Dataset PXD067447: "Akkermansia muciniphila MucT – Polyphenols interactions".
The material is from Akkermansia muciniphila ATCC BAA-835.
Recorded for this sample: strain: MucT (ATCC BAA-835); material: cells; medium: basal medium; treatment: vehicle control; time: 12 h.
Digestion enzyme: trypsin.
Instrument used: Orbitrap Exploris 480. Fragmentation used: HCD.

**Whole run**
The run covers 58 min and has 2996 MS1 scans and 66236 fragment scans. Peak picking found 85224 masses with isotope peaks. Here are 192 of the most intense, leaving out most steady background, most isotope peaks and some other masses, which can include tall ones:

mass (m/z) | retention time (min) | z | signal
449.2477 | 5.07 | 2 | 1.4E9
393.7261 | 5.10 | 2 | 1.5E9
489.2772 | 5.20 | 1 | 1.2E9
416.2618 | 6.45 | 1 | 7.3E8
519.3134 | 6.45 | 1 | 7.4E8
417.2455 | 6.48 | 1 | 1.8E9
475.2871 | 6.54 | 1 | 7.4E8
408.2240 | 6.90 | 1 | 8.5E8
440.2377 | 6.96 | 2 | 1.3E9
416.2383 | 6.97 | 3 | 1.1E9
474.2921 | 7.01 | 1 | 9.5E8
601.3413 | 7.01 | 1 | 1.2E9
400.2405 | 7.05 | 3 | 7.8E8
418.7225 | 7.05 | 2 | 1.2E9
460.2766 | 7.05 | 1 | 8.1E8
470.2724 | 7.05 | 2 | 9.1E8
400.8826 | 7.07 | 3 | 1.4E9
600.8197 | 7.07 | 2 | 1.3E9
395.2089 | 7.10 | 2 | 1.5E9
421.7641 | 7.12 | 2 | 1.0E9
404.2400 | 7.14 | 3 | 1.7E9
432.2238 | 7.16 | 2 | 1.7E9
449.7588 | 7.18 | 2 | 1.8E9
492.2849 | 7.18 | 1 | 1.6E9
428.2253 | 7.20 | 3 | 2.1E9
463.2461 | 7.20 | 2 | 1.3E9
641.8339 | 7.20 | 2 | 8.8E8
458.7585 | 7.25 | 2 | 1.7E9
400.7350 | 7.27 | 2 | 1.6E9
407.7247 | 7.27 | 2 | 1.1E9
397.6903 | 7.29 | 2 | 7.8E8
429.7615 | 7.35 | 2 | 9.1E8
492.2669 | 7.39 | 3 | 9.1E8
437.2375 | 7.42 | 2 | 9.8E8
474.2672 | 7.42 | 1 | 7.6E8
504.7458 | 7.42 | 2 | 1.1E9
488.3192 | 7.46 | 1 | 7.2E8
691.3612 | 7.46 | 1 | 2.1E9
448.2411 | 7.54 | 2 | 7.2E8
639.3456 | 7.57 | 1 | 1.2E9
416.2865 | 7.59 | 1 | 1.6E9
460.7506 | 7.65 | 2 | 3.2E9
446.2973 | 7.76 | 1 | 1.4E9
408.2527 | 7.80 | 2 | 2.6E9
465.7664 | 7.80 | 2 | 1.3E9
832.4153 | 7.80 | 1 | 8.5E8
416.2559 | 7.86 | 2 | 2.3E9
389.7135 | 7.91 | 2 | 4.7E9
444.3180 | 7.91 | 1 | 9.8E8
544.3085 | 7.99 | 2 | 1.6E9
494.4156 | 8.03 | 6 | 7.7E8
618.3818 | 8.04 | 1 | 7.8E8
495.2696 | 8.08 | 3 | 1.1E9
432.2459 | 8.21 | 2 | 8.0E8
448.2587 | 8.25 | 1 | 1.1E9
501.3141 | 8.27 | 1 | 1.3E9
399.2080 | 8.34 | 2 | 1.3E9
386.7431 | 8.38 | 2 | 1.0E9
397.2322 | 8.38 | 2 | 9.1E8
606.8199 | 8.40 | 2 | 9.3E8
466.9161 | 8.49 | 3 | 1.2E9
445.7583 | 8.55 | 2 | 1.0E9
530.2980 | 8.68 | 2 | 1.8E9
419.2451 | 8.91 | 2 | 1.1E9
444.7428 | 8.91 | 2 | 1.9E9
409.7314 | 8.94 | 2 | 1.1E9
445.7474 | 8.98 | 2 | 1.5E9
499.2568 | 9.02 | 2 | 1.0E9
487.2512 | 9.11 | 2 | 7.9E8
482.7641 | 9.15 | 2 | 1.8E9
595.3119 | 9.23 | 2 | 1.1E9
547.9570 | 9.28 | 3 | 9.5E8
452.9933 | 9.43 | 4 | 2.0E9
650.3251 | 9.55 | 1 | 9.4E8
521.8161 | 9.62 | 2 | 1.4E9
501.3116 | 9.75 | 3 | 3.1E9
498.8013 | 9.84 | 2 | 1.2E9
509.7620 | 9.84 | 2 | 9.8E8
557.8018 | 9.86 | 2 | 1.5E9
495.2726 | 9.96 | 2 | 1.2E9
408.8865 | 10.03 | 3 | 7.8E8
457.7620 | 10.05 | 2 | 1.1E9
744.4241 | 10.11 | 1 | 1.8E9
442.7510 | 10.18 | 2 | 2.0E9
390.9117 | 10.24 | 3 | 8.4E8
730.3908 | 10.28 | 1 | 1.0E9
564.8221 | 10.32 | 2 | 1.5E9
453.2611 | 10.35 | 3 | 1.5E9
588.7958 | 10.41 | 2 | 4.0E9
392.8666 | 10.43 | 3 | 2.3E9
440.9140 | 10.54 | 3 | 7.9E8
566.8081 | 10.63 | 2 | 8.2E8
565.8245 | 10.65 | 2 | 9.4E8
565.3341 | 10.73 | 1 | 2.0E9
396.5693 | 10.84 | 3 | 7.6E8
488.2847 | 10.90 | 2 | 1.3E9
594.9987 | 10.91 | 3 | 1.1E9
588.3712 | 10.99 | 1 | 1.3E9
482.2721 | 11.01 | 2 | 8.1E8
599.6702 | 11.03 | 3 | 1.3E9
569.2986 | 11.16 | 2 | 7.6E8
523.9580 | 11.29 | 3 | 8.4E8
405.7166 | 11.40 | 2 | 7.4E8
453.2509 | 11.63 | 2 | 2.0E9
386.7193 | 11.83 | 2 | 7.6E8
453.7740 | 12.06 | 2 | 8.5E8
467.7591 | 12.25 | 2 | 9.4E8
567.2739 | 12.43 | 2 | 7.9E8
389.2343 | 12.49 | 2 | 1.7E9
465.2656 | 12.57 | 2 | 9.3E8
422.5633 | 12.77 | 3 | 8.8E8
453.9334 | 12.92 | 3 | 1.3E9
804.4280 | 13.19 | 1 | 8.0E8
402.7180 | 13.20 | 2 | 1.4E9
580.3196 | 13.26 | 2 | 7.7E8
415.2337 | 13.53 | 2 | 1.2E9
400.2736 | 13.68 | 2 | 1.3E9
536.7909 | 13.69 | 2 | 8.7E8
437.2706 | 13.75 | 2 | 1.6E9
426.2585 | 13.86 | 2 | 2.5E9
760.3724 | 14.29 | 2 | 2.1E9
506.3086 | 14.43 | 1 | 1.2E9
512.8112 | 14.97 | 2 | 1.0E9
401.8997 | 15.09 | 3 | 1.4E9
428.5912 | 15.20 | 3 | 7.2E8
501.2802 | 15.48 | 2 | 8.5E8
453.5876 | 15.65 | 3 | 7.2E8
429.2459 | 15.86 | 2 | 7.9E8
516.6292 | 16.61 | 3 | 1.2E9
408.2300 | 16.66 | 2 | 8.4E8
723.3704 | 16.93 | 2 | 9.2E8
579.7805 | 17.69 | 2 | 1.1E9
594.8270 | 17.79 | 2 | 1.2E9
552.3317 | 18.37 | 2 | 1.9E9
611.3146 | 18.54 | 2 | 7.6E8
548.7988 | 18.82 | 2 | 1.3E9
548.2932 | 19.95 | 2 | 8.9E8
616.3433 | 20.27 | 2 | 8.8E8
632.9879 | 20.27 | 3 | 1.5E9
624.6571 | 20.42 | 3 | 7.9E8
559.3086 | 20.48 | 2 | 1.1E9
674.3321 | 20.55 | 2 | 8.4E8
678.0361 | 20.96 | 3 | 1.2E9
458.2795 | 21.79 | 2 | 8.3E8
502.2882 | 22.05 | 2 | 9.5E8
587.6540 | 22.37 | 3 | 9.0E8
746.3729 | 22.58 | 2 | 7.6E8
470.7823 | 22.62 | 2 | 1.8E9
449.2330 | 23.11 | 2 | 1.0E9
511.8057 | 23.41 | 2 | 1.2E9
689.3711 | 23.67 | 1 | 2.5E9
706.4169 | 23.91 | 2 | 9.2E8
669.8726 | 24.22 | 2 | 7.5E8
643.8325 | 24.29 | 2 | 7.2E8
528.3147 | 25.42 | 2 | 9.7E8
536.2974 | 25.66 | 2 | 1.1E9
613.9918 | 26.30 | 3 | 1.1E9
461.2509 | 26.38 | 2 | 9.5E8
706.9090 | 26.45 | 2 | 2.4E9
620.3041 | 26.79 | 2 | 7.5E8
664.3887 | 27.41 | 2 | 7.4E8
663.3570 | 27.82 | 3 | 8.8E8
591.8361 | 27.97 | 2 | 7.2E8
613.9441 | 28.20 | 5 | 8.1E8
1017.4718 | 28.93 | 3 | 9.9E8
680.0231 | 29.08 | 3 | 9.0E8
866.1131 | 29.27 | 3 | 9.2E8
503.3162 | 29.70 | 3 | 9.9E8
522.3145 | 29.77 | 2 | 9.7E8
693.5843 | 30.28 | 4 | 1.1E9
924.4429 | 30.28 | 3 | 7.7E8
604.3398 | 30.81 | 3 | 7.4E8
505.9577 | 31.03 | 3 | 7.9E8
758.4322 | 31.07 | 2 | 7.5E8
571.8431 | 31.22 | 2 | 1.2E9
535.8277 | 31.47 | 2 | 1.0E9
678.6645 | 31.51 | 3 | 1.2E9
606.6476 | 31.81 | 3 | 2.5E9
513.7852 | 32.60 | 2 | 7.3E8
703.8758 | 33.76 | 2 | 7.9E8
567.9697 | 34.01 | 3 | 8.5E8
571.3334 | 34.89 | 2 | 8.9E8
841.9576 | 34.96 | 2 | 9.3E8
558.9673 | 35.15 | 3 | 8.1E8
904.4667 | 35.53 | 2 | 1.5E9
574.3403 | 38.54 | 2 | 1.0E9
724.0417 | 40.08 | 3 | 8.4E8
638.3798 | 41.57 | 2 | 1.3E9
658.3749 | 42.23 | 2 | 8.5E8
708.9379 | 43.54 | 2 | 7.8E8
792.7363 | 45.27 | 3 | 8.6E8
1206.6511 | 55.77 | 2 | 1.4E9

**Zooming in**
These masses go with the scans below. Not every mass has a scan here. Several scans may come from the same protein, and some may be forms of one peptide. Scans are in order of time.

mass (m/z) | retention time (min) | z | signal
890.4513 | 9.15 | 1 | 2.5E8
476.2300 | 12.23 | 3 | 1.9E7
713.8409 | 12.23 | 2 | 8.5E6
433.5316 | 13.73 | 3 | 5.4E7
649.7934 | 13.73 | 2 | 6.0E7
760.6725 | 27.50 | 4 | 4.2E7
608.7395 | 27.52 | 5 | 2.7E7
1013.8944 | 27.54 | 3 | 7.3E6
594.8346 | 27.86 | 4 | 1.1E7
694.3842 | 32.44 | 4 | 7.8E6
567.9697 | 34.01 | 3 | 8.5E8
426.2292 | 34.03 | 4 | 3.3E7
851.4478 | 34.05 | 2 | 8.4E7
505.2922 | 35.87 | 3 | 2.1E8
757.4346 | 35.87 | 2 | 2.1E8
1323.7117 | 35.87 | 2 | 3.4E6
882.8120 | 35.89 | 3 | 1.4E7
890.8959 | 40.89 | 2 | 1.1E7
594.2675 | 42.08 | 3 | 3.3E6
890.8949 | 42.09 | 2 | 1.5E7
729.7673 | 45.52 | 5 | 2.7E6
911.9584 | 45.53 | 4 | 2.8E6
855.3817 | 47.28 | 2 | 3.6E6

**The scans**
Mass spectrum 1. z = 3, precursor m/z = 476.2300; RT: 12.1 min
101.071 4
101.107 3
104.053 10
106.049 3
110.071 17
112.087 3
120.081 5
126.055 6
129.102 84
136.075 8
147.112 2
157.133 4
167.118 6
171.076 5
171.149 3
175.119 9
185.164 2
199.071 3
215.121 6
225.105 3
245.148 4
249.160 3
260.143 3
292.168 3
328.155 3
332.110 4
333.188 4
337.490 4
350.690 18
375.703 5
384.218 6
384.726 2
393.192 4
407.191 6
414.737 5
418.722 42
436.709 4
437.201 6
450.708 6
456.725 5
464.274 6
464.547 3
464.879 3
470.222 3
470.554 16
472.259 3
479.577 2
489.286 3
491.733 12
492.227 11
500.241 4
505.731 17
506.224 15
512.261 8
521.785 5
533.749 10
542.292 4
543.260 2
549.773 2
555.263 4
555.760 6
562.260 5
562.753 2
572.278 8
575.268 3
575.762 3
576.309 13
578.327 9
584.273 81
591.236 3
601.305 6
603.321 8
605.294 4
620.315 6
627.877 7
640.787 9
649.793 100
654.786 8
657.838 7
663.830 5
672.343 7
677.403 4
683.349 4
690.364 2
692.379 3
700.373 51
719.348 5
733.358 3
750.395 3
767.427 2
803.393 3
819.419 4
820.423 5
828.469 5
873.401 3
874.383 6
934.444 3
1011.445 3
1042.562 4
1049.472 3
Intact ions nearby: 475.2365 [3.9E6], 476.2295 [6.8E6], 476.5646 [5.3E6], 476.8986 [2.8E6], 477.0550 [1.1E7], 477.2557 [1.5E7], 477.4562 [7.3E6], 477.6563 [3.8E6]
Fragment annotation: {"a(1)": 101.107, "Imm-M": 104.053, "Imm-R-NH3": 112.087, "Imm-F": 120.081, "y(1)": 175.119, "y(4)++": 245.148, "b(2)": 260.143, "internal TDD": 332.110, "y(3)": 333.188, "y(7)++": 418.722, "precursor-H2O+++": 470.222, "precursor-NH3+++": 470.554, "y(4)-NH3": 472.259, "y(4)": 489.286, "y(9)++": 533.749, "y(10)-H2O++": 575.268, "y(10)-NH3++": 575.762, "y(10)++": 584.273, "y(5)-NH3": 601.305, "y(11)-H2O++": 640.787, "y(11)++": 649.793, "y(6)-NH3": 672.343, "y(8)-NH3": 934.444, "y(9)-NH3": 1049.472}
Top candidate: KMTDDFAERTGR (very strong, 99%)
From: methylmalonyl-CoA mutase (Amuc_1983, B2UNS8)
Likely also present: QSGGRGQYGHVVIDVKPNERGK, charge 5, m/z 477.06; its peaks: y(1) 147.112, b(6) 543.260, y(5) 603.321, y(6) 700.373, y(7) 828.469, y(9) 1042.562

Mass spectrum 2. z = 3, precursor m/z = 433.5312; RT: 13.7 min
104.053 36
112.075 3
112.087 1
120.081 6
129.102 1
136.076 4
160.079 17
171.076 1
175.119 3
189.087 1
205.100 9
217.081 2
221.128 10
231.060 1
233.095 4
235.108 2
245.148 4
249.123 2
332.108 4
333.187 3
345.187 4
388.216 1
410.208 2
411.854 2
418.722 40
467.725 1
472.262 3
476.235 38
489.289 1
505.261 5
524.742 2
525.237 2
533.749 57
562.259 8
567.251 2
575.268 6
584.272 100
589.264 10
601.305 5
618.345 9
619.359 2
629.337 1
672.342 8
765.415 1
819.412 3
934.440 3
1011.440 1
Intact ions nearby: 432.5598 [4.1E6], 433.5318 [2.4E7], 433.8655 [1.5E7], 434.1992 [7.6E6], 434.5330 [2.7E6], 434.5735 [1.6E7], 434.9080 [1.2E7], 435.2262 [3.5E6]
Compared with scan 1, the neutral mass is about 128.10 Da lighter. Recurring here: scan 1's y(1), y(3), y(4), y(4)++, y(7)++, y(9)++ and y(10)++.
Fragment annotation: {"Imm-M": 104.053, "Imm-R-NH3": 112.087, "Imm-F": 120.081, "y(1)": 175.119, "internal TD-CO": 189.087, "a(2)": 205.100, "internal TD": 217.081, "internal DD": 231.060, "b(2)": 233.095, "y(4)++": 245.148, "internal TDD": 332.108, "y(3)": 333.187, "y(6)++": 345.187, "y(7)-NH3++": 410.208, "y(7)++": 418.722, "y(8)-NH3++": 467.725, "y(4)-NH3": 472.262, "y(8)++": 476.235, "y(4)": 489.289, "y(9)-H2O++": 524.742, "y(9)-NH3++": 525.237, "y(9)++": 533.749, "y(10)-H2O++": 575.268, "y(10)++": 584.272, "y(5)-NH3": 601.305, "y(6)-NH3": 672.342, "y(7)-NH3": 819.412, "y(8)-NH3": 934.440}
Top candidate: MTDDFAERTGR (very strong, 99%)
From: methylmalonyl-CoA mutase (Amuc_1983, B2UNS8)

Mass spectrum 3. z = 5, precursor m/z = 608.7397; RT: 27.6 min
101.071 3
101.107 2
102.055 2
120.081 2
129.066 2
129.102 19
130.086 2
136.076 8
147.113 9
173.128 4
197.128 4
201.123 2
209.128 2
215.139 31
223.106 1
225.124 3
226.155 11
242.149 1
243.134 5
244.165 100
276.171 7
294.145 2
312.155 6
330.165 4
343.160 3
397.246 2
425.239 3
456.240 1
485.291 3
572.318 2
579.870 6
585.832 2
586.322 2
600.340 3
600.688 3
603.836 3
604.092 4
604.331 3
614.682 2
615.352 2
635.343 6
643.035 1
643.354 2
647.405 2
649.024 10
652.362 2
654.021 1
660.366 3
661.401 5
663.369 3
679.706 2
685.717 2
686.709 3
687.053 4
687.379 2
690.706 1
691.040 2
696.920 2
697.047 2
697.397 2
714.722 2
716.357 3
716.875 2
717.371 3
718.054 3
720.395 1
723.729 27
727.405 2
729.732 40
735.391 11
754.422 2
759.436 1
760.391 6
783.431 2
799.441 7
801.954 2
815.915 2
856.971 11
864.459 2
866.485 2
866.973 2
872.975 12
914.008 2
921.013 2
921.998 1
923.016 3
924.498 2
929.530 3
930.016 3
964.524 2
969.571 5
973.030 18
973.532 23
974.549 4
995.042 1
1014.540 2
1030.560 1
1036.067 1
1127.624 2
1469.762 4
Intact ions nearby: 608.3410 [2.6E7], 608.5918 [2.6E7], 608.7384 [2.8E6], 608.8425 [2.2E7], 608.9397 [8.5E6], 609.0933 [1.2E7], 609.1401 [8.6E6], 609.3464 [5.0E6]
Fragment annotation: {"Imm-Q": 101.071, "Imm-K": 101.107, "Imm-E": 102.055, "y(1)-H2O": 129.102, "y(1)-NH3": 130.086, "Imm-Y": 136.076, "y(1)": 147.113, "y(8)++": 485.291, "b(11)++": 579.870, "y(11)++": 635.343, "y(5)": 660.366, "b(12)++": 661.401, "b(19)+++": 691.040, "b(13)++": 696.920, "y(12)++": 716.875, "y(12)++ isotope": 717.371, "y(6)": 759.436, "y(13)++": 760.391, "y(14)-NH3++": 815.915, "y(8)": 969.571}
Top candidate: HKAPIKLITGVYAQSYGQDPLVEEVRK (strong, 90%)
From: methylmalonyl-CoA mutase (Amuc_1983, B2UNS8)

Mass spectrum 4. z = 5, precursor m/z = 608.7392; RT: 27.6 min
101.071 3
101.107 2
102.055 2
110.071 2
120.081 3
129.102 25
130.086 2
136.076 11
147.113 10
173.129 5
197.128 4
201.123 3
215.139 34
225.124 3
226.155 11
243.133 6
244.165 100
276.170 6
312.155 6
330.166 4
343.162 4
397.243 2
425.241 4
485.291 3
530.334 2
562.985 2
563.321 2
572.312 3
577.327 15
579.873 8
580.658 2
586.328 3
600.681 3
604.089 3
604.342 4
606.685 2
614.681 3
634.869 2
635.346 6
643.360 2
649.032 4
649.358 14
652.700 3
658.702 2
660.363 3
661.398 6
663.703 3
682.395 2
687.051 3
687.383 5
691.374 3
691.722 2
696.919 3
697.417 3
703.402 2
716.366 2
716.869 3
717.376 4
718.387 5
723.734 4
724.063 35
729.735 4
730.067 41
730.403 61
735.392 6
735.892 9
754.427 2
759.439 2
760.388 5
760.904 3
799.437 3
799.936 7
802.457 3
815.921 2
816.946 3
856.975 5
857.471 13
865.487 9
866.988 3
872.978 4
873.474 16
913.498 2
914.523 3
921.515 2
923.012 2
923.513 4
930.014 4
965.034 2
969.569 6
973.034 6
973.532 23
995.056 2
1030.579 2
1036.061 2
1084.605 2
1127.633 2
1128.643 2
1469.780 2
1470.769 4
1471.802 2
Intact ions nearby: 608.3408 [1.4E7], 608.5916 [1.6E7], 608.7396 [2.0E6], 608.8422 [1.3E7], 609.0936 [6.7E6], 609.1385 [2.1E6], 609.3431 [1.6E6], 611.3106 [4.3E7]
Same precursor as scan 3 and at about the same time. The peaks in common include that scan's y(1), y(5), y(6), y(8), y(8)++, y(11)++, y(12)++ and y(13)++.
Fragment annotation: {"Imm-Q": 101.071, "Imm-K": 101.107, "Imm-E": 102.055, "Imm-H": 110.071, "y(1)-H2O": 129.102, "y(1)-NH3": 130.086, "Imm-Y": 136.076, "y(1)": 147.113, "y(8)++": 485.291, "b(10)++": 530.334, "b(11)++": 579.873, "y(11)++": 635.346, "b(18)+++": 652.700, "y(5)": 660.363, "b(12)++": 661.398, "b(13)++": 696.919, "b(13)++ isotope": 697.417, "y(12)++": 716.869, "y(12)++ isotope": 717.376, "y(6)": 759.439, "y(13)++": 760.388, "y(14)-NH3++": 815.921, "b(17)++": 914.523, "y(8)": 969.569, "b(19)++": 1036.061, "y(9)": 1084.605}
Top candidate: HKAPIKLITGVYAQSYGQDPLVEEVRK (strong, 90%)
From: methylmalonyl-CoA mutase (Amuc_1983, B2UNS8)

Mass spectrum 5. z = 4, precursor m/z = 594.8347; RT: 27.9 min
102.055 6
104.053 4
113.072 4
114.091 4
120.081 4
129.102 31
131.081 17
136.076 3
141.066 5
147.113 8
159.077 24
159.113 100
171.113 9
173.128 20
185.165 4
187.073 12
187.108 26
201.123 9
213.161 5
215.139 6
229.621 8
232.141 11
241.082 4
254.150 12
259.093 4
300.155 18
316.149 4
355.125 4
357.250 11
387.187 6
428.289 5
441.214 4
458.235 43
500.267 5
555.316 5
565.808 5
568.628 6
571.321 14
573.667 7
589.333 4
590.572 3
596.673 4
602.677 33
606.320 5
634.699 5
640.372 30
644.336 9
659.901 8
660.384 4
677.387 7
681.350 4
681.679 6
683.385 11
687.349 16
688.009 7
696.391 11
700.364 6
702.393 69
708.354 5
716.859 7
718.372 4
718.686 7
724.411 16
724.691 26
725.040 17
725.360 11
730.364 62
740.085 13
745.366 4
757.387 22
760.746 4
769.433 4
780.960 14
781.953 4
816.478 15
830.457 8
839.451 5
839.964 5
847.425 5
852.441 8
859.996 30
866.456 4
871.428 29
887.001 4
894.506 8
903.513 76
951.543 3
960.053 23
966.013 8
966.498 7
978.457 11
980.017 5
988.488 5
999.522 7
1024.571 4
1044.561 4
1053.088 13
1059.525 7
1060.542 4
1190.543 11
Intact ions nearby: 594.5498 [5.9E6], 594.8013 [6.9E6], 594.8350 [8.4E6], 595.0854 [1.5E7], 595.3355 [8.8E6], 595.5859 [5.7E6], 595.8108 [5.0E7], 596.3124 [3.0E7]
Fragment annotation: {"Imm-E": 102.055, "Imm-F": 120.081, "y(1)-H2O": 129.102, "a(2)": 131.081, "b(2)-H2O": 141.066, "y(1)": 147.113, "b(2)": 159.077, "b(3)-H2O": 254.150, "internal LGE": 300.155, "y(3)": 357.250, "internal SLGE": 387.187, "y(4)": 428.289, "y(20)++++": 555.316, "y(15)+++": 573.667, "precursor-NH3++++": 590.572, "y(16)+++": 602.677, "y(17)+++": 640.372, "y(11)++": 659.901, "y(18)+++": 683.385, "y(19)+++": 702.393, "y(12)++": 724.411, "y(20)+++": 740.085, "b(8)": 745.366, "y(13)++": 780.960, "y(14)++": 816.478, "y(15)++": 859.996, "y(16)-H2O++": 894.506, "y(16)++": 903.513, "y(17)-NH3++": 951.543, "y(17)++": 960.053, "b(18)-H2O++": 966.013, "y(18)++": 1024.571, "y(19)++": 1053.088}
Top candidate: ASLGEISSALEKHFGRHKAPIK (very strong, 99%)
From: methylmalonyl-CoA mutase (Amuc_1983, B2UNS8)
Likely also present: SVEENLARFQAMKNGEIPEGR, charge 4, m/z 594.55; its peaks: b(2) 187.108, y(2) 232.141, b(3) 316.149, y(4) 458.235, y(5) 571.321, y(6) 700.364, y(7) 757.387, y(8) 871.428, y(9) 999.522

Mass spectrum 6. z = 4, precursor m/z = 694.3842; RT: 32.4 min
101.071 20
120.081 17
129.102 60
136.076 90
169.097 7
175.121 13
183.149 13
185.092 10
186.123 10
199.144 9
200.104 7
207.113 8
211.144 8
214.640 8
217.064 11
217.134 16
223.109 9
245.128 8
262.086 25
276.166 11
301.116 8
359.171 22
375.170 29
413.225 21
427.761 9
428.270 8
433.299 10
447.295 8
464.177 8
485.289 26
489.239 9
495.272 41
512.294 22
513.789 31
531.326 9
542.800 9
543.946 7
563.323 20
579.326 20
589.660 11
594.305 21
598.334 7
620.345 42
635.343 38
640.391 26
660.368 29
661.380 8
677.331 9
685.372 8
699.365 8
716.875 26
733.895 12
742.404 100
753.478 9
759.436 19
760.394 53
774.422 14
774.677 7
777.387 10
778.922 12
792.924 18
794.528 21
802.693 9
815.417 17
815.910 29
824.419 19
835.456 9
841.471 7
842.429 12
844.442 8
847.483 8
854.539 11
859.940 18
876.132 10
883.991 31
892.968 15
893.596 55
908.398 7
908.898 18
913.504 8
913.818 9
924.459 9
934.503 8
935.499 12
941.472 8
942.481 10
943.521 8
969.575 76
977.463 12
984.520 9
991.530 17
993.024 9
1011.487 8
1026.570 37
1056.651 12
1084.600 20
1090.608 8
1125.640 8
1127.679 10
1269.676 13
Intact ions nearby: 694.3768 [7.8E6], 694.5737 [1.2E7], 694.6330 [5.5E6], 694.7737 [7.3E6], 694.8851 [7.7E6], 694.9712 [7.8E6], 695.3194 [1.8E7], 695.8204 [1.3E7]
Compared with scan 4, this peptide measures about 265.15 Da lighter. Shared peaks include scan 4's y(5), y(6), y(8), y(8)++, y(9), y(11)++, y(12)++ and y(13)++. Moved by the same mass, divided by the ion's charge: that scan's b(11)++ to 447.295 (b(9)++ here).
Fragment annotation: {"Imm-Q": 101.071, "y(1)-H2O": 129.102, "Imm-Y": 136.076, "b(2)": 169.097, "internal PI-CO": 183.149, "internal AQ": 200.104, "internal PI": 211.144, "internal GQD": 301.116, "y(7)-H2O++": 427.761, "b(9)++": 447.295, "internal YGQD": 464.177, "y(8)++": 485.289, "y(4)": 531.326, "y(9)++": 542.800, "y(11)++": 635.343, "y(5)": 660.368, "y(12)++": 716.875, "y(6)-NH3": 742.404, "y(6)": 759.436, "y(13)++": 760.394, "y(14)-H2O++": 815.417, "y(14)-NH3++": 815.910, "y(14)++": 824.419, "y(15)++": 859.940, "y(16)++": 941.472, "y(8)": 969.575, "b(10)": 1056.651, "y(9)": 1084.600, "b(11)": 1127.679, "y(11)": 1269.676}
Top candidate: APIKLITGVYAQSYGQDPLVEEVRK (very strong, 99%)
From: methylmalonyl-CoA mutase (Amuc_1983, B2UNS8)

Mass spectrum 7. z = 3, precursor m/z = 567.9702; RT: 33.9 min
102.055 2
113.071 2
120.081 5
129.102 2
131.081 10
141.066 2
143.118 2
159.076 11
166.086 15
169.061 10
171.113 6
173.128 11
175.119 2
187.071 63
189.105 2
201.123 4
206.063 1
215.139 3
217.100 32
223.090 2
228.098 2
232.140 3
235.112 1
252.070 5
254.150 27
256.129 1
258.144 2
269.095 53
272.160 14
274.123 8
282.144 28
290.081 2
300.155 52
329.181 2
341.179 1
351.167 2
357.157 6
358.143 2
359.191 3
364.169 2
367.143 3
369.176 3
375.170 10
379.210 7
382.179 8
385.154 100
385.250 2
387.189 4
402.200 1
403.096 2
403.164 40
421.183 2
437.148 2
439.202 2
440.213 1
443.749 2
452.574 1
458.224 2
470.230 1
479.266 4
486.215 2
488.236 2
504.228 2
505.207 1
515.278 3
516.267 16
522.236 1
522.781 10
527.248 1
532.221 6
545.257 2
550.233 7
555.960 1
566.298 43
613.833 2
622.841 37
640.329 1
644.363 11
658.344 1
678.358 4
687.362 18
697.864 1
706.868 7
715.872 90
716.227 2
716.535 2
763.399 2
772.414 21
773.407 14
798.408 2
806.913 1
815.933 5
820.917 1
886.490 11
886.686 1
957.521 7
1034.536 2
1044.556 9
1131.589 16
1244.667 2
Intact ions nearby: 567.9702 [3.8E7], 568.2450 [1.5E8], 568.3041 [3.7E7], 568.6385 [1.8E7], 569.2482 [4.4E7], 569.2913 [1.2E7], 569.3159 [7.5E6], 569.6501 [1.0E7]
Relative to scan 5, the neutral mass is about 674.42 Da lighter. Recurring here: scan 5's b(2). Shifted by that mass, divided by the ion's charge: scan 5's y(13)++ to 443.749 (y(7)++ here), y(14)++ to 479.266 (y(8)++ here), y(15)++ to 522.781 (y(9)++ here), y(16)++ to 566.298 (y(10)++ here), y(17)++ to 622.841 (y(11)++ here).
Fragment annotation: {"Imm-E": 102.055, "Imm-F": 120.081, "a(2)": 131.081, "b(2)-H2O": 141.066, "internal LG-CO": 143.118, "b(2)": 159.076, "internal GE-H2O": 169.061, "internal LG": 171.113, "internal SL-CO": 173.128, "y(1)": 175.119, "internal GE": 187.071, "internal SL": 201.123, "y(2)": 232.140, "b(3)-H2O": 254.150, "internal EK": 258.144, "b(3)": 272.160, "internal LGE-H2O": 282.144, "internal LGE": 300.155, "b(4)": 329.181, "internal ISSA": 359.191, "y(3)": 379.210, "internal SLGE": 387.189, "b(5)-H2O": 440.213, "y(7)++": 443.749, "b(5)": 458.224, "y(8)++": 479.266, "y(14)+++": 515.278, "y(4)": 516.267, "y(9)++": 522.781, "y(10)++": 566.298, "y(11)-H2O++": 613.833, "y(11)++": 622.841, "b(7)-H2O": 640.329, "y(5)": 644.363, "b(7)": 658.344, "y(12)-H2O++": 678.358, "y(12)++": 687.362, "y(13)-H2O++": 706.868, "y(13)++": 715.872, "y(14)++": 772.414, "y(6)": 773.407, "y(15)++": 815.933, "y(7)": 886.490, "y(8)": 957.521, "y(9)": 1044.556, "y(10)": 1131.589, "y(11)": 1244.667}
Top candidate: ASLGEISSALEKHFGR (very strong, 99%)
From: methylmalonyl-CoA mutase (Amuc_1983, B2UNS8)

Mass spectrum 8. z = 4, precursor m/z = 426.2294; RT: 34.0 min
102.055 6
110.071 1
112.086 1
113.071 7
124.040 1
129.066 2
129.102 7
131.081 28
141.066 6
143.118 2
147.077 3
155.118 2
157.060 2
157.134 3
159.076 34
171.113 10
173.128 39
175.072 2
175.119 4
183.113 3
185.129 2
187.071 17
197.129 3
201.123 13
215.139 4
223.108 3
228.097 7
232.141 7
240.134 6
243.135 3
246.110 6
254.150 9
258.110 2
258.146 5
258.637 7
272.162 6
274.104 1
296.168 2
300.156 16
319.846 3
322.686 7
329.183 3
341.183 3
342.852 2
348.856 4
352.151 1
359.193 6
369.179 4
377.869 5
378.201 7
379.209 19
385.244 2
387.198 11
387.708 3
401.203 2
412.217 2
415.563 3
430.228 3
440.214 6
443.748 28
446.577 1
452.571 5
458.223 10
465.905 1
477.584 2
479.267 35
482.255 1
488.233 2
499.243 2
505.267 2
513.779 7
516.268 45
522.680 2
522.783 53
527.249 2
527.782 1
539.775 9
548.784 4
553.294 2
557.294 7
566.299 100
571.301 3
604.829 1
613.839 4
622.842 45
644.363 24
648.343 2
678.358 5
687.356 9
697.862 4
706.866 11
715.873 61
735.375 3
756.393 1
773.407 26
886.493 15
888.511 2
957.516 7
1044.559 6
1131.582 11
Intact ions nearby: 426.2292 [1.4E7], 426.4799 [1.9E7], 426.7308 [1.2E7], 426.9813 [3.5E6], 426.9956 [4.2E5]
Same neutral mass as scan 7, at another charge and at about the same time. Shared peaks include scan 7's y(8)++, y(9), y(9)++, y(10), y(10)++, y(11)++, y(12)++ and y(13)++.
Fragment annotation: {"Imm-E": 102.055, "Imm-H": 110.071, "Imm-R-NH3": 112.086, "a(2)": 131.081, "b(2)-H2O": 141.066, "internal LG-CO": 143.118, "internal SS-CO": 147.077, "internal SS-H2O": 157.060, "internal AL-CO": 157.134, "b(2)": 159.076, "internal LG": 171.113, "internal SL-CO": 173.128, "internal SS": 175.072, "y(1)": 175.119, "internal SL-H2O": 183.113, "internal AL": 185.129, "internal GE": 187.071, "internal SL": 201.123, "internal EI-CO": 215.139, "internal SSA-H2O": 228.097, "y(2)": 232.141, "internal EK-H2O": 240.134, "internal EI": 243.135, "internal SSA": 246.110, "b(3)-H2O": 254.150, "internal EK": 258.146, "y(4)++": 258.637, "b(3)": 272.162, "y(7)+++": 296.168, "internal LGE": 300.156, "y(8)+++": 319.846, "y(5)++": 322.686, "b(4)": 329.183, "y(9)+++": 348.856, "internal ISSA": 359.193, "y(10)+++": 377.869, "y(6)-H2O++": 378.201, "y(3)": 379.209, "internal SALE": 401.203, "y(11)+++": 415.563, "a(5)": 430.228, "b(5)-H2O": 440.214, "y(7)++": 443.748, "b(5)": 458.223, "y(13)+++": 477.584, "y(8)++": 479.267, "y(4)-NH3": 499.243, "y(9)-H2O++": 513.779, "y(4)": 516.268, "y(9)++": 522.783, "b(6)-H2O": 553.294, "y(10)-H2O++": 557.294, "y(10)++": 566.299, "y(11)-H2O++": 613.839, "y(11)++": 622.842, "y(5)": 644.363, "y(12)-H2O++": 678.358, "y(12)++": 687.356, "y(13)-H2O++": 706.866, "y(13)++": 715.873, "y(6)": 773.407, "y(7)": 886.493, "y(9)": 1044.559, "y(10)": 1131.582}
Top candidate: ASLGEISSALEKHFGR (very strong, 99%)
From: methylmalonyl-CoA mutase (Amuc_1983, B2UNS8)

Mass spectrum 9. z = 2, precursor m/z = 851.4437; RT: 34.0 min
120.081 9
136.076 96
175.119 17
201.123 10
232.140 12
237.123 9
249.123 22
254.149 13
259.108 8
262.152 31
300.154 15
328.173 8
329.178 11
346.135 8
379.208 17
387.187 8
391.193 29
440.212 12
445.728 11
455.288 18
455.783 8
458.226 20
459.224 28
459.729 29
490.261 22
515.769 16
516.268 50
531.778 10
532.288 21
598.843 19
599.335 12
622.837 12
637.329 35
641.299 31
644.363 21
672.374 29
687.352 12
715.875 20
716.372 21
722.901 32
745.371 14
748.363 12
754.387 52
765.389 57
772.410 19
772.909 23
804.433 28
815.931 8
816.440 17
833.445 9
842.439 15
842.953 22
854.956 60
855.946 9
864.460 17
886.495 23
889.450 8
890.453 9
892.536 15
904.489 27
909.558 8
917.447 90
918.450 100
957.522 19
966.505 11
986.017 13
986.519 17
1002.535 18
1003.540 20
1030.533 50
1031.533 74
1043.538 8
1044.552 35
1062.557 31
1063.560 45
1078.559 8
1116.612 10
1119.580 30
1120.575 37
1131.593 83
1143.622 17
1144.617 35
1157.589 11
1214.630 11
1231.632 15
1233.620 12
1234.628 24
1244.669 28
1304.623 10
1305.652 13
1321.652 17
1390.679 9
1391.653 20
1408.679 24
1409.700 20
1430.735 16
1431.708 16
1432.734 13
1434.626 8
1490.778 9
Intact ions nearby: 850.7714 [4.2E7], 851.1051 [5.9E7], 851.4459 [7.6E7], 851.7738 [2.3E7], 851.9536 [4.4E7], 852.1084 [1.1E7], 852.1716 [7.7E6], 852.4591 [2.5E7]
The same neutral mass as scan 8, in a different charge state and at about the same time. Recurring here: scan 8's y(4), y(5), y(7), y(9), y(10), y(11)++, y(12)++ and y(13)++.
Fragment annotation: {"Imm-F": 120.081, "y(1)": 175.119, "y(2)": 232.140, "b(3)-H2O": 254.149, "internal LGE": 300.154, "b(4)": 329.178, "y(3)": 379.208, "internal SLGE": 387.187, "b(5)-H2O": 440.212, "b(5)": 458.226, "y(4)": 516.268, "y(11)++": 622.837, "y(5)": 644.363, "y(12)++": 687.352, "y(13)++": 715.875, "y(13)++ isotope": 716.372, "b(8)": 745.371, "y(14)++": 772.410, "y(14)++ isotope": 772.909, "y(15)++": 815.931, "precursor-H2O++": 842.439, "precursor-NH3++": 842.953, "y(7)": 886.495, "y(8)": 957.522, "y(9)": 1044.552, "y(10)": 1131.593, "y(11)": 1244.669, "y(13)": 1430.735}
Top candidate: ASLGEISSALEKHFGR (strong, 90%)
From: methylmalonyl-CoA mutase (Amuc_1983, B2UNS8)
Likely also present: NGRPTDIYILSSNGPTVQFVESR, charge 3, m/z 850.77; its peaks: y(2) 262.152, b(3) 328.173, y(3) 391.193, y(4) 490.261, y(5) 637.329, b(6) 641.299, b(7) 754.387, y(6) 765.389, y(7) 864.460, b(8) 917.447, b(9) 1030.533, y(9) 1062.557, y(10) 1119.580, b(10) 1143.622, y(11) 1233.620

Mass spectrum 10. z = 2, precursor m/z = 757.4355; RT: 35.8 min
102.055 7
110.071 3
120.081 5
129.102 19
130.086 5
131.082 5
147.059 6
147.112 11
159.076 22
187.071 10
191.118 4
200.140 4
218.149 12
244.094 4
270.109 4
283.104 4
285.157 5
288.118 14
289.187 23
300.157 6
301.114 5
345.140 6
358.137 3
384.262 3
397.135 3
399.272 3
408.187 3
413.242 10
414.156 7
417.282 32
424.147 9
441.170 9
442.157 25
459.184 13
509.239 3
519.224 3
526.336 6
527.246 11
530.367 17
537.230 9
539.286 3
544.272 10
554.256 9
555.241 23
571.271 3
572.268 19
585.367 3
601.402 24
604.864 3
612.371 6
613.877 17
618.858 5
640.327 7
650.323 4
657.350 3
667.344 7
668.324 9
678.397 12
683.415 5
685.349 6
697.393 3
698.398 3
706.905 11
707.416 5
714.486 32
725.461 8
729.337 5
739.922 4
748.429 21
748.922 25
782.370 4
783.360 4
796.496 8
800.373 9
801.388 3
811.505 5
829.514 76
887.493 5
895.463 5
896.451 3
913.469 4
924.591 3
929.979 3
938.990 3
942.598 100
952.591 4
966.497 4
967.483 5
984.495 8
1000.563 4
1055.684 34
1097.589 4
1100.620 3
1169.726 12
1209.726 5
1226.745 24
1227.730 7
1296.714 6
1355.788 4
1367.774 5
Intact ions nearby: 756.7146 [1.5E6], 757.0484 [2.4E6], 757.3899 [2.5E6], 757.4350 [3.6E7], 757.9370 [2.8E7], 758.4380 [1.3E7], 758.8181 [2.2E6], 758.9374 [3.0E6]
Fragment annotation: {"Imm-E": 102.055, "y(1)-H2O": 129.102, "y(1)-NH3": 130.086, "a(2)": 131.082, "y(1)": 147.112, "b(2)": 159.076, "internal GE": 187.071, "y(2)-H2O": 200.140, "y(2)": 218.149, "internal GEG": 244.094, "b(3)-H2O": 270.109, "internal EGN-H2O": 283.104, "internal GNL": 285.157, "b(3)": 288.118, "y(3)": 289.187, "internal DLA": 300.157, "internal EGN": 301.114, "b(4)": 345.140, "internal GEGN": 358.137, "internal AIKA": 384.262, "y(4)-H2O": 399.272, "internal LDLA": 413.242, "y(4)": 417.282, "b(5)-H2O": 441.170, "b(5)-NH3": 442.157, "b(5)": 459.184, "y(5)": 530.367, "a(6)": 544.272, "b(6)-H2O": 554.256, "b(6)-NH3": 555.241, "b(6)": 572.268, "y(11)++": 585.367, "y(6)": 601.402, "y(12)++": 613.877, "b(7)-H2O": 667.344, "b(7)-NH3": 668.324, "y(13)++": 678.397, "b(7)": 685.349, "y(14)-NH3++": 698.398, "y(14)++": 706.905, "y(7)": 714.486, "precursor-H2O++": 748.429, "precursor-NH3++": 748.922, "b(8)-H2O": 782.370, "b(8)-NH3": 783.360, "b(8)": 800.373, "y(8)-H2O": 811.505, "y(8)": 829.514, "b(9)": 913.469, "y(9)-H2O": 924.591, "y(9)": 942.598, "b(10)-H2O": 966.497, "b(10)-NH3": 967.483, "b(10)": 984.495, "y(10)": 1055.684, "b(11)": 1097.589, "y(11)": 1169.726, "y(12)-NH3": 1209.726, "y(12)": 1226.745, "b(13)": 1296.714, "y(13)": 1355.788}
Top candidate: TGEGNLLDLAIKAAK (very strong, 99%)
From: methylmalonyl-CoA mutase (Amuc_1983, B2UNS8)

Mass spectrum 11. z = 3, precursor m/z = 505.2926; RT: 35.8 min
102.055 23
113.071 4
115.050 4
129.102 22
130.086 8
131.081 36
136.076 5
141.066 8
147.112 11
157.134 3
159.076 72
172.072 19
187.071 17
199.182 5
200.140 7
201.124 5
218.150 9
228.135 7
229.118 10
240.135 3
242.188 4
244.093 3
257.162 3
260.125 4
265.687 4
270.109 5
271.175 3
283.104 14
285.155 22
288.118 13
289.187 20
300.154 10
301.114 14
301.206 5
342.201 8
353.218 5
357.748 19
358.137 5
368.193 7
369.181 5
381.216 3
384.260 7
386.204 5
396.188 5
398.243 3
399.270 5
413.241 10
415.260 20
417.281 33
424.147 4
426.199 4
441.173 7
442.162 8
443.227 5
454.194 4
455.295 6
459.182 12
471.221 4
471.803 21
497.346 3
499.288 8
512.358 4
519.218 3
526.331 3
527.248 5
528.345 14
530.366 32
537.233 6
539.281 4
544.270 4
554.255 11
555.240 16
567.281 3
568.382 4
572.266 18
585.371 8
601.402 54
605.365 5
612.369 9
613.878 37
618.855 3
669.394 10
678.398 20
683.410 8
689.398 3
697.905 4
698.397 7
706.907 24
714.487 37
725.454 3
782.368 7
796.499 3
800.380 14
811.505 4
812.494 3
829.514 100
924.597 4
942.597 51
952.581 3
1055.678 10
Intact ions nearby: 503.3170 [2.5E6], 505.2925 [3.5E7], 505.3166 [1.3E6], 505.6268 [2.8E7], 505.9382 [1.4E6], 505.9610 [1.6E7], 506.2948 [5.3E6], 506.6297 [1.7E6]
The same neutral mass as scan 10, in a different charge state and at about the same time. Shared peaks include scan 10's y(7), y(8), y(9), y(10), y(11)++, y(12)++, y(13)++ and y(14)++.
Fragment annotation: {"Imm-E": 102.055, "y(1)-H2O": 129.102, "y(1)-NH3": 130.086, "a(2)": 131.081, "b(2)-H2O": 141.066, "y(1)": 147.112, "b(2)": 159.076, "internal GN": 172.072, "internal GE": 187.071, "y(2)-H2O": 200.140, "y(2)-NH3": 201.124, "y(2)": 218.150, "internal NL": 228.135, "internal LD": 229.118, "internal IK": 242.188, "internal GEG": 244.093, "a(3)": 260.125, "y(5)++": 265.687, "b(3)-H2O": 270.109, "y(3)-H2O": 271.175, "internal EGN-H2O": 283.104, "internal GNL": 285.155, "b(3)": 288.118, "y(3)": 289.187, "internal DLA": 300.154, "internal EGN": 301.114, "y(6)++": 301.206, "internal LLD": 342.201, "y(7)++": 357.748, "internal GEGN": 358.137, "internal AIKA": 384.260, "y(4)-H2O": 399.270, "internal LDLA": 413.241, "y(8)++": 415.260, "y(4)": 417.281, "b(5)-H2O": 441.173, "b(5)": 459.182, "y(9)++": 471.803, "precursor-H2O+++": 499.288, "y(10)++": 528.345, "y(5)": 530.366, "a(6)": 544.270, "b(6)-H2O": 554.255, "b(6)-NH3": 555.240, "b(6)": 572.266, "y(11)++": 585.371, "y(6)": 601.402, "y(12)-NH3++": 605.365, "y(12)++": 613.878, "y(13)-H2O++": 669.394, "y(13)++": 678.398, "y(14)-H2O++": 697.905, "y(14)-NH3++": 698.397, "y(14)++": 706.907, "y(7)": 714.487, "b(8)-H2O": 782.368, "b(8)": 800.380, "y(8)-H2O": 811.505, "y(8)-NH3": 812.494, "y(8)": 829.514, "y(9)": 942.597, "y(10)": 1055.678}
Top candidate: TGEGNLLDLAIKAAK (very strong, 99%)
From: methylmalonyl-CoA mutase (Amuc_1983, B2UNS8)

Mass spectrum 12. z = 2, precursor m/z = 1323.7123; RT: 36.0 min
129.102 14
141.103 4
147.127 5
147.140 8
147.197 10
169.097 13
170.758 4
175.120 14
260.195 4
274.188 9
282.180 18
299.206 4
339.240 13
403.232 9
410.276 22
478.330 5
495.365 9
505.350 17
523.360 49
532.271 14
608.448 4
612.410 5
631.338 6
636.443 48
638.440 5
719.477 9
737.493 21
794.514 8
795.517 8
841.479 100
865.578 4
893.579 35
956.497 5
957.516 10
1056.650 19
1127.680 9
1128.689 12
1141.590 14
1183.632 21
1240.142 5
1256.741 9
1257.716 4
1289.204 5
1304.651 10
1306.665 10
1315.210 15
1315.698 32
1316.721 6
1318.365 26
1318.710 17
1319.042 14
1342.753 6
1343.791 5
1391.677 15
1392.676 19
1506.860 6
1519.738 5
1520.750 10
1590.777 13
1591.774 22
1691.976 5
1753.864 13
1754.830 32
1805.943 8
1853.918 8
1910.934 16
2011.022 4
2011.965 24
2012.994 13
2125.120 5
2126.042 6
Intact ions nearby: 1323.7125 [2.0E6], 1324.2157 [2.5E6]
Relative to scan 6, the neutral mass is about 128.10 Da lighter. Recurring here: that scan's b(2), b(10) and b(11). Moved by the same mass: that scan's y(4) to 403.232 (y(3) here), y(5) to 532.271 (y(4) here), y(6) to 631.338 (y(5) here), y(8) to 841.479 (y(7) here), y(9) to 956.497 (y(8) here).
Fragment annotation: {"a(2)": 141.103, "b(2)": 169.097, "y(1)": 175.120, "y(2)": 274.188, "b(3)": 282.180, "internal PIK": 339.240, "y(3)": 403.232, "b(4)": 410.276, "a(5)": 495.365, "b(5)-H2O": 505.350, "b(5)": 523.360, "y(4)": 532.271, "a(6)": 608.448, "y(5)": 631.338, "b(6)": 636.443, "b(7)-H2O": 719.477, "b(7)": 737.493, "b(8)": 794.514, "y(7)": 841.479, "b(9)": 893.579, "y(8)": 956.497, "b(10)": 1056.650, "b(11)": 1127.680, "b(11) isotope": 1128.689, "y(10)": 1141.590, "y(11)": 1304.651, "precursor-NH3++": 1315.210, "b(13)": 1342.753, "y(12)": 1391.677, "y(12) isotope": 1392.676, "y(13)": 1519.738, "y(14)": 1590.777, "y(14) isotope": 1591.774, "y(15)": 1753.864, "b(17)": 1805.943}
Top candidate: APIKLITGVYAQSYGQDPLVEEVR (very strong, 99%)
From: methylmalonyl-CoA mutase (Amuc_1983, B2UNS8)

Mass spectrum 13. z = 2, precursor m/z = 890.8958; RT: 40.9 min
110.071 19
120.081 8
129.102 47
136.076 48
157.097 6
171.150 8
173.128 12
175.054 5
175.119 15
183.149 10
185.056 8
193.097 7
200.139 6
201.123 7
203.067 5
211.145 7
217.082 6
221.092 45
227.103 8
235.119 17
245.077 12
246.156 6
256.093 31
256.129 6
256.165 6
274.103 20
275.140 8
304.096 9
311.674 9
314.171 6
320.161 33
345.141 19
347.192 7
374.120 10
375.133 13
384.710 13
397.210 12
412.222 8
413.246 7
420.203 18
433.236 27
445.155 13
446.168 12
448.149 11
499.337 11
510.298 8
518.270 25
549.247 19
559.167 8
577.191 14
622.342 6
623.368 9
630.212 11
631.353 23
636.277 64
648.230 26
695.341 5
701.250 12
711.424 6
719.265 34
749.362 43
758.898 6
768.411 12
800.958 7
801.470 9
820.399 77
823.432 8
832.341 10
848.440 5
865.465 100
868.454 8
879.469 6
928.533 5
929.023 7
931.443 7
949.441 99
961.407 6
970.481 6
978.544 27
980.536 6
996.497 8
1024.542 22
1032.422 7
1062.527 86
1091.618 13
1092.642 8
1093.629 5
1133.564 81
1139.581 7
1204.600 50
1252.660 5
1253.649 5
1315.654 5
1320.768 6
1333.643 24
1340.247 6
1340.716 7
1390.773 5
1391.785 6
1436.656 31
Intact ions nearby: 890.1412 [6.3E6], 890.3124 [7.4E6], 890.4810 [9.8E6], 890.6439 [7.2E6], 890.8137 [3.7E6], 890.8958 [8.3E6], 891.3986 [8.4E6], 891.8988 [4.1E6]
Fragment annotation: {"internal LS-CO": 173.128, "internal AC": 175.054, "y(1)": 175.119, "b(2)-H2O": 185.056, "internal LS": 201.123, "b(2)": 203.067, "internal SE": 217.082, "y(2)": 246.156, "b(3)-H2O": 256.093, "internal AAL": 256.165, "b(3)": 274.103, "internal EC(+71.04)": 304.096, "internal ALE": 314.171, "b(4)": 345.141, "internal EC(+71.04)A": 375.133, "y(3)": 420.203, "b(5)": 448.149, "y(4)": 549.247, "b(6)": 577.191, "y(5)": 636.277, "b(7)": 648.230, "b(8)-H2O": 701.250, "b(8)": 719.265, "y(6)": 749.362, "y(7)": 820.399, "y(8)": 949.441, "b(11)": 1032.422, "y(9)": 1062.527, "y(10)": 1133.564, "y(11)": 1204.600, "y(12)": 1333.643, "y(13)": 1436.656}
Top candidate: DSAACEAALEALSEC(+71.04)AR (strong, 90%)
From: methylmalonyl-CoA mutase (Amuc_1983, B2UNS8)

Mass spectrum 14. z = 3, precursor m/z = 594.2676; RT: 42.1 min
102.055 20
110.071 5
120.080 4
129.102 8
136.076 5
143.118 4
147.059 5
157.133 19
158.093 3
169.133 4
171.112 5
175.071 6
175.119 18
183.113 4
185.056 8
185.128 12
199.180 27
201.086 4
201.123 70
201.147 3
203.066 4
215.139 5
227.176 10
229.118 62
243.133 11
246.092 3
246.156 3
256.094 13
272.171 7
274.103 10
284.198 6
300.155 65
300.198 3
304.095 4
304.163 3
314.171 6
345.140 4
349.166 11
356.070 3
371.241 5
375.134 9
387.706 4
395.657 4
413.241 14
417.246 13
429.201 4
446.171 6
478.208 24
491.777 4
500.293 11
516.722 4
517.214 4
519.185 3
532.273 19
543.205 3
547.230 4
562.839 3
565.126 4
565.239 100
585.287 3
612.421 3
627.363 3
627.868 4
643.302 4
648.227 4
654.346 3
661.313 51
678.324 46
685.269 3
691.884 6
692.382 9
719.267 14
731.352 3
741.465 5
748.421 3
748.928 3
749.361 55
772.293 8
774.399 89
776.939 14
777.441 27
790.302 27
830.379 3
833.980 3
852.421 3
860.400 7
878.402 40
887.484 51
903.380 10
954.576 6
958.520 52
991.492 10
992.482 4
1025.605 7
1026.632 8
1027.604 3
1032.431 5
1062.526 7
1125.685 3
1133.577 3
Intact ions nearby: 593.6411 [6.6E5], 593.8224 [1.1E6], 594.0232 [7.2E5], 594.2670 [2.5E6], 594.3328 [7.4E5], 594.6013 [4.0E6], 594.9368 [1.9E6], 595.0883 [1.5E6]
The same neutral mass as scan 13, in a different charge state. A modification may sit on another residue here, which would move the fragments between the two sites. The peaks in common include scan 13's b(2), b(3), b(4), y(1) and y(2).
Fragment annotation: {"Imm-E": 102.055, "y(1)-NH3": 158.093, "a(2)": 175.071, "y(1)": 175.119, "b(2)-H2O": 185.056, "b(2)": 203.066, "y(2)": 246.156, "b(3)-H2O": 256.094, "b(3)": 274.103, "internal ECA": 304.095, "internal ALE": 314.171, "b(4)": 345.140, "y(3)": 349.166, "internal AC(+71.04)E": 375.134, "internal AAC(+71.04)E": 446.171, "y(4)": 478.208, "b(5)": 519.185, "y(5)-H2O": 547.230, "y(5)": 565.239, "b(6)": 648.227, "y(6)": 678.324, "b(7)": 719.267, "y(7)-H2O": 731.352, "y(7)": 749.361, "b(8)-H2O": 772.293, "b(8)": 790.302, "y(8)-H2O": 860.400, "y(8)": 878.402, "b(9)": 903.380, "y(9)": 991.492, "b(10)": 1032.431, "y(10)": 1062.526}
Top candidate: DSAAC(+71.04)EAALEALSECAR (strong, 90%)
From: methylmalonyl-CoA mutase (Amuc_1983, B2UNS8)

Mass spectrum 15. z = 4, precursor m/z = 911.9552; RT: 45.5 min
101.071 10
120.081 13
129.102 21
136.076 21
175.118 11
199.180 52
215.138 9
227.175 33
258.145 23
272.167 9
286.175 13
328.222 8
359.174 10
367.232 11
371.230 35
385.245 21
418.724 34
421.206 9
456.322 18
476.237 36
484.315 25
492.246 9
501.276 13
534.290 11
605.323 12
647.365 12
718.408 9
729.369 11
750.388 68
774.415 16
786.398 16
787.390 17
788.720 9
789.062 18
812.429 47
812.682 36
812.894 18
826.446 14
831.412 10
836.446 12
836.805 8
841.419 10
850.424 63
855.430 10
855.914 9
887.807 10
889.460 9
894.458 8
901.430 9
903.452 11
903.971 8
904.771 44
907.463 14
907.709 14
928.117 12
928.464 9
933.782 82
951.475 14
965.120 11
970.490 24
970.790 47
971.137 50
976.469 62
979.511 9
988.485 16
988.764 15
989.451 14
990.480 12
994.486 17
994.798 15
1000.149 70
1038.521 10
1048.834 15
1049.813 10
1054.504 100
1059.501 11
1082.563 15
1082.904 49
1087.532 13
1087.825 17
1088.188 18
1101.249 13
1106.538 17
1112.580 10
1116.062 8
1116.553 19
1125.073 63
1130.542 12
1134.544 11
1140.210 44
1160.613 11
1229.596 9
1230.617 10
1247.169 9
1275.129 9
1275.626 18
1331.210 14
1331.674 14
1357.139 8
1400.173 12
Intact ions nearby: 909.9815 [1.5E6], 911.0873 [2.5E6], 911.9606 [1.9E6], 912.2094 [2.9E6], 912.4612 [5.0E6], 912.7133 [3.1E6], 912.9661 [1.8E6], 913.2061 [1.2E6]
Compared with scan 2, this peptide measures about 2346.22 Da heavier. Recurring here: that scan's y(1), y(7)++ and y(8)++.
Fragment annotation: {"Imm-Q": 101.071, "Imm-F": 120.081, "Imm-Y": 136.076, "y(1)": 175.118, "a(2)": 199.180, "internal IT": 215.138, "b(2)": 227.175, "internal TGV": 258.145, "b(3)": 328.222, "b(4)-H2O": 367.232, "internal ITGV": 371.230, "b(4)": 385.245, "y(7)++": 418.724, "internal TGVY": 421.206, "y(8)++": 476.237, "b(5)": 484.315, "b(6)": 647.365, "b(7)": 718.408, "y(19)+++": 750.388, "y(20)+++": 788.720, "y(21)+++": 831.412, "y(7)": 836.446, "y(14)++": 841.419, "y(22)+++": 850.424, "y(23)+++": 904.771, "precursor-H2O++++": 907.463, "precursor-NH3++++": 907.709, "y(24)+++": 933.782, "y(8)": 951.475, "y(25)+++": 976.469, "y(26)+++": 1000.149, "y(27)+++": 1054.504, "y(28)+++": 1087.532, "y(29)+++": 1106.538, "y(19)-H2O++": 1116.062, "y(19)-NH3++": 1116.553, "y(19)++": 1125.073, "y(30)+++": 1140.210, "b(22)-H2O++": 1230.617, "y(22)++": 1275.129, "y(22)++ isotope": 1275.626, "y(24)++": 1400.173}
Top candidate: LITGVYAQSYGQDPLVEEVRKMTDDFAERTGR (very strong, 99%)
From: methylmalonyl-CoA mutase (Amuc_1983, B2UNS8)

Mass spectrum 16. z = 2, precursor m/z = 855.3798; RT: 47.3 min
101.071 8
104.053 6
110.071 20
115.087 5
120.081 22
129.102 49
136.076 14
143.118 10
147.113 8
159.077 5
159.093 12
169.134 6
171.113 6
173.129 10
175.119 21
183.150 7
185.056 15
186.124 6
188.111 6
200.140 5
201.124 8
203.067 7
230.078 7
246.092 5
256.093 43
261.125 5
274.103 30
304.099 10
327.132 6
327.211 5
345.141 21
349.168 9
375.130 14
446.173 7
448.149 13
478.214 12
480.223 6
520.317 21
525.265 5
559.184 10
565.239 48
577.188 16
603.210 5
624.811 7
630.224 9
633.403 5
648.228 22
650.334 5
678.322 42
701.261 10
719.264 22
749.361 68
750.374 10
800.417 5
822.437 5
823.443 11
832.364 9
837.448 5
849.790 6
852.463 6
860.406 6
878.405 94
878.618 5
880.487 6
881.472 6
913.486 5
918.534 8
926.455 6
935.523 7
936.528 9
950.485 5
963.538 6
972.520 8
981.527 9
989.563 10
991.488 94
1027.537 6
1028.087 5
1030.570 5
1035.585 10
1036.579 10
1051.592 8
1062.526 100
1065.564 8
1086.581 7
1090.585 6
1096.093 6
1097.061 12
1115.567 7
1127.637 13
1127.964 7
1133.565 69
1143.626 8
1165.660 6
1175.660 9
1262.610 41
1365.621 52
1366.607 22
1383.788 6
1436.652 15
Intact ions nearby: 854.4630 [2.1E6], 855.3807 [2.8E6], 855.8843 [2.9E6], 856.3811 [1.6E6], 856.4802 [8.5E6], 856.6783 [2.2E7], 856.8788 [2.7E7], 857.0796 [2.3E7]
Relative to scan 13, this peptide measures about 71.03 Da lighter. The peaks in common include that scan's b(2), b(3), b(4), b(5), b(6), b(7), b(8) and y(1). Moved by the same mass: scan 13's y(3) to 349.168, y(4) to 478.214, y(5) to 565.239, y(6) to 678.322, y(7) to 749.361.
Fragment annotation: {"internal SA": 159.077, "internal LS-CO": 173.129, "y(1)": 175.119, "b(2)-H2O": 185.056, "internal LS": 201.124, "b(2)": 203.067, "internal AAC": 246.092, "b(3)-H2O": 256.093, "b(3)": 274.103, "internal ACE": 304.099, "b(4)-H2O": 327.132, "b(4)": 345.141, "y(3)": 349.168, "b(5)": 448.149, "y(4)": 478.214, "b(6)-H2O": 559.184, "y(5)": 565.239, "b(6)": 577.188, "b(7)-H2O": 630.224, "b(7)": 648.228, "y(6)": 678.322, "b(8)-H2O": 701.261, "b(8)": 719.264, "y(7)": 749.361, "y(8)-H2O": 860.406, "y(8)": 878.405, "y(9)": 991.488, "y(10)": 1062.526, "y(11)-H2O": 1115.567, "y(11)": 1133.565, "y(12)": 1262.610, "y(13)": 1365.621, "y(14)": 1436.652}
Top candidate: DSAACEAALEALSECAR (very strong, 99%)
From: methylmalonyl-CoA mutase (Amuc_1983, B2UNS8)

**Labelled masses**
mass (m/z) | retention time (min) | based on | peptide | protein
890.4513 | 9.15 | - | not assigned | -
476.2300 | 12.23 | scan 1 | KMTDDFAERTGR | methylmalonyl-CoA mutase (B2UNS8)
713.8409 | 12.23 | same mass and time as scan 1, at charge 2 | KMTDDFAERTGR | methylmalonyl-CoA mutase (B2UNS8)
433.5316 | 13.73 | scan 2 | MTDDFAERTGR | methylmalonyl-CoA mutase (B2UNS8)
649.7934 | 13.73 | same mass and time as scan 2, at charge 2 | MTDDFAERTGR | methylmalonyl-CoA mutase (B2UNS8)
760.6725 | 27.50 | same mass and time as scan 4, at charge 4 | HKAPIKLITGVYAQSYGQDPLVEEVRK | methylmalonyl-CoA mutase (B2UNS8)
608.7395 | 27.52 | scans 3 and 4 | HKAPIKLITGVYAQSYGQDPLVEEVRK | methylmalonyl-CoA mutase (B2UNS8)
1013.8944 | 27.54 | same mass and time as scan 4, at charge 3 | HKAPIKLITGVYAQSYGQDPLVEEVRK | methylmalonyl-CoA mutase (B2UNS8)
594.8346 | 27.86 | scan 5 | ASLGEISSALEKHFGRHKAPIK | methylmalonyl-CoA mutase (B2UNS8)
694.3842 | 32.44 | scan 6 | APIKLITGVYAQSYGQDPLVEEVRK | methylmalonyl-CoA mutase (B2UNS8)
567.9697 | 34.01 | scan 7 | ASLGEISSALEKHFGR | methylmalonyl-CoA mutase (B2UNS8)
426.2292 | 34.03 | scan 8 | ASLGEISSALEKHFGR | methylmalonyl-CoA mutase (B2UNS8)
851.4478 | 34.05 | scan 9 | ASLGEISSALEKHFGR | methylmalonyl-CoA mutase (B2UNS8)
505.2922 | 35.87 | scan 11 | TGEGNLLDLAIKAAK | methylmalonyl-CoA mutase (B2UNS8)
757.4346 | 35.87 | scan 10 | TGEGNLLDLAIKAAK | methylmalonyl-CoA mutase (B2UNS8)
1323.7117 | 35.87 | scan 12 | APIKLITGVYAQSYGQDPLVEEVR | methylmalonyl-CoA mutase (B2UNS8)
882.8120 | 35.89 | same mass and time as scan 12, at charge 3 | APIKLITGVYAQSYGQDPLVEEVR | methylmalonyl-CoA mutase (B2UNS8)
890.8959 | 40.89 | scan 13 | DSAACEAALEALSEC(+71.04)AR | methylmalonyl-CoA mutase (B2UNS8)
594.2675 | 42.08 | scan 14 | DSAAC(+71.04)EAALEALSECAR | methylmalonyl-CoA mutase (B2UNS8)
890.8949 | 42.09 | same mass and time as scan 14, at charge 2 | DSAAC(+71.04)EAALEALSECAR | methylmalonyl-CoA mutase (B2UNS8)
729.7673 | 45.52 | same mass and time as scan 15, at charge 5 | LITGVYAQSYGQDPLVEEVRKMTDDFAERTGR | methylmalonyl-CoA mutase (B2UNS8)
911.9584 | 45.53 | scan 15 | LITGVYAQSYGQDPLVEEVRKMTDDFAERTGR | methylmalonyl-CoA mutase (B2UNS8)
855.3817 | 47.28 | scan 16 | DSAACEAALEALSECAR | methylmalonyl-CoA mutase (B2UNS8)

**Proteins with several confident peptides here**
- Scans 1, 2, 3, 4, 5, 6, 7, 8, 9, 10, 11, 12, 13, 14, 15 and 16: 10 peptides of methylmalonyl-CoA mutase (Amuc_1983, B2UNS8). These scans cover residues 495-526 and 529-582 of its 714 residues.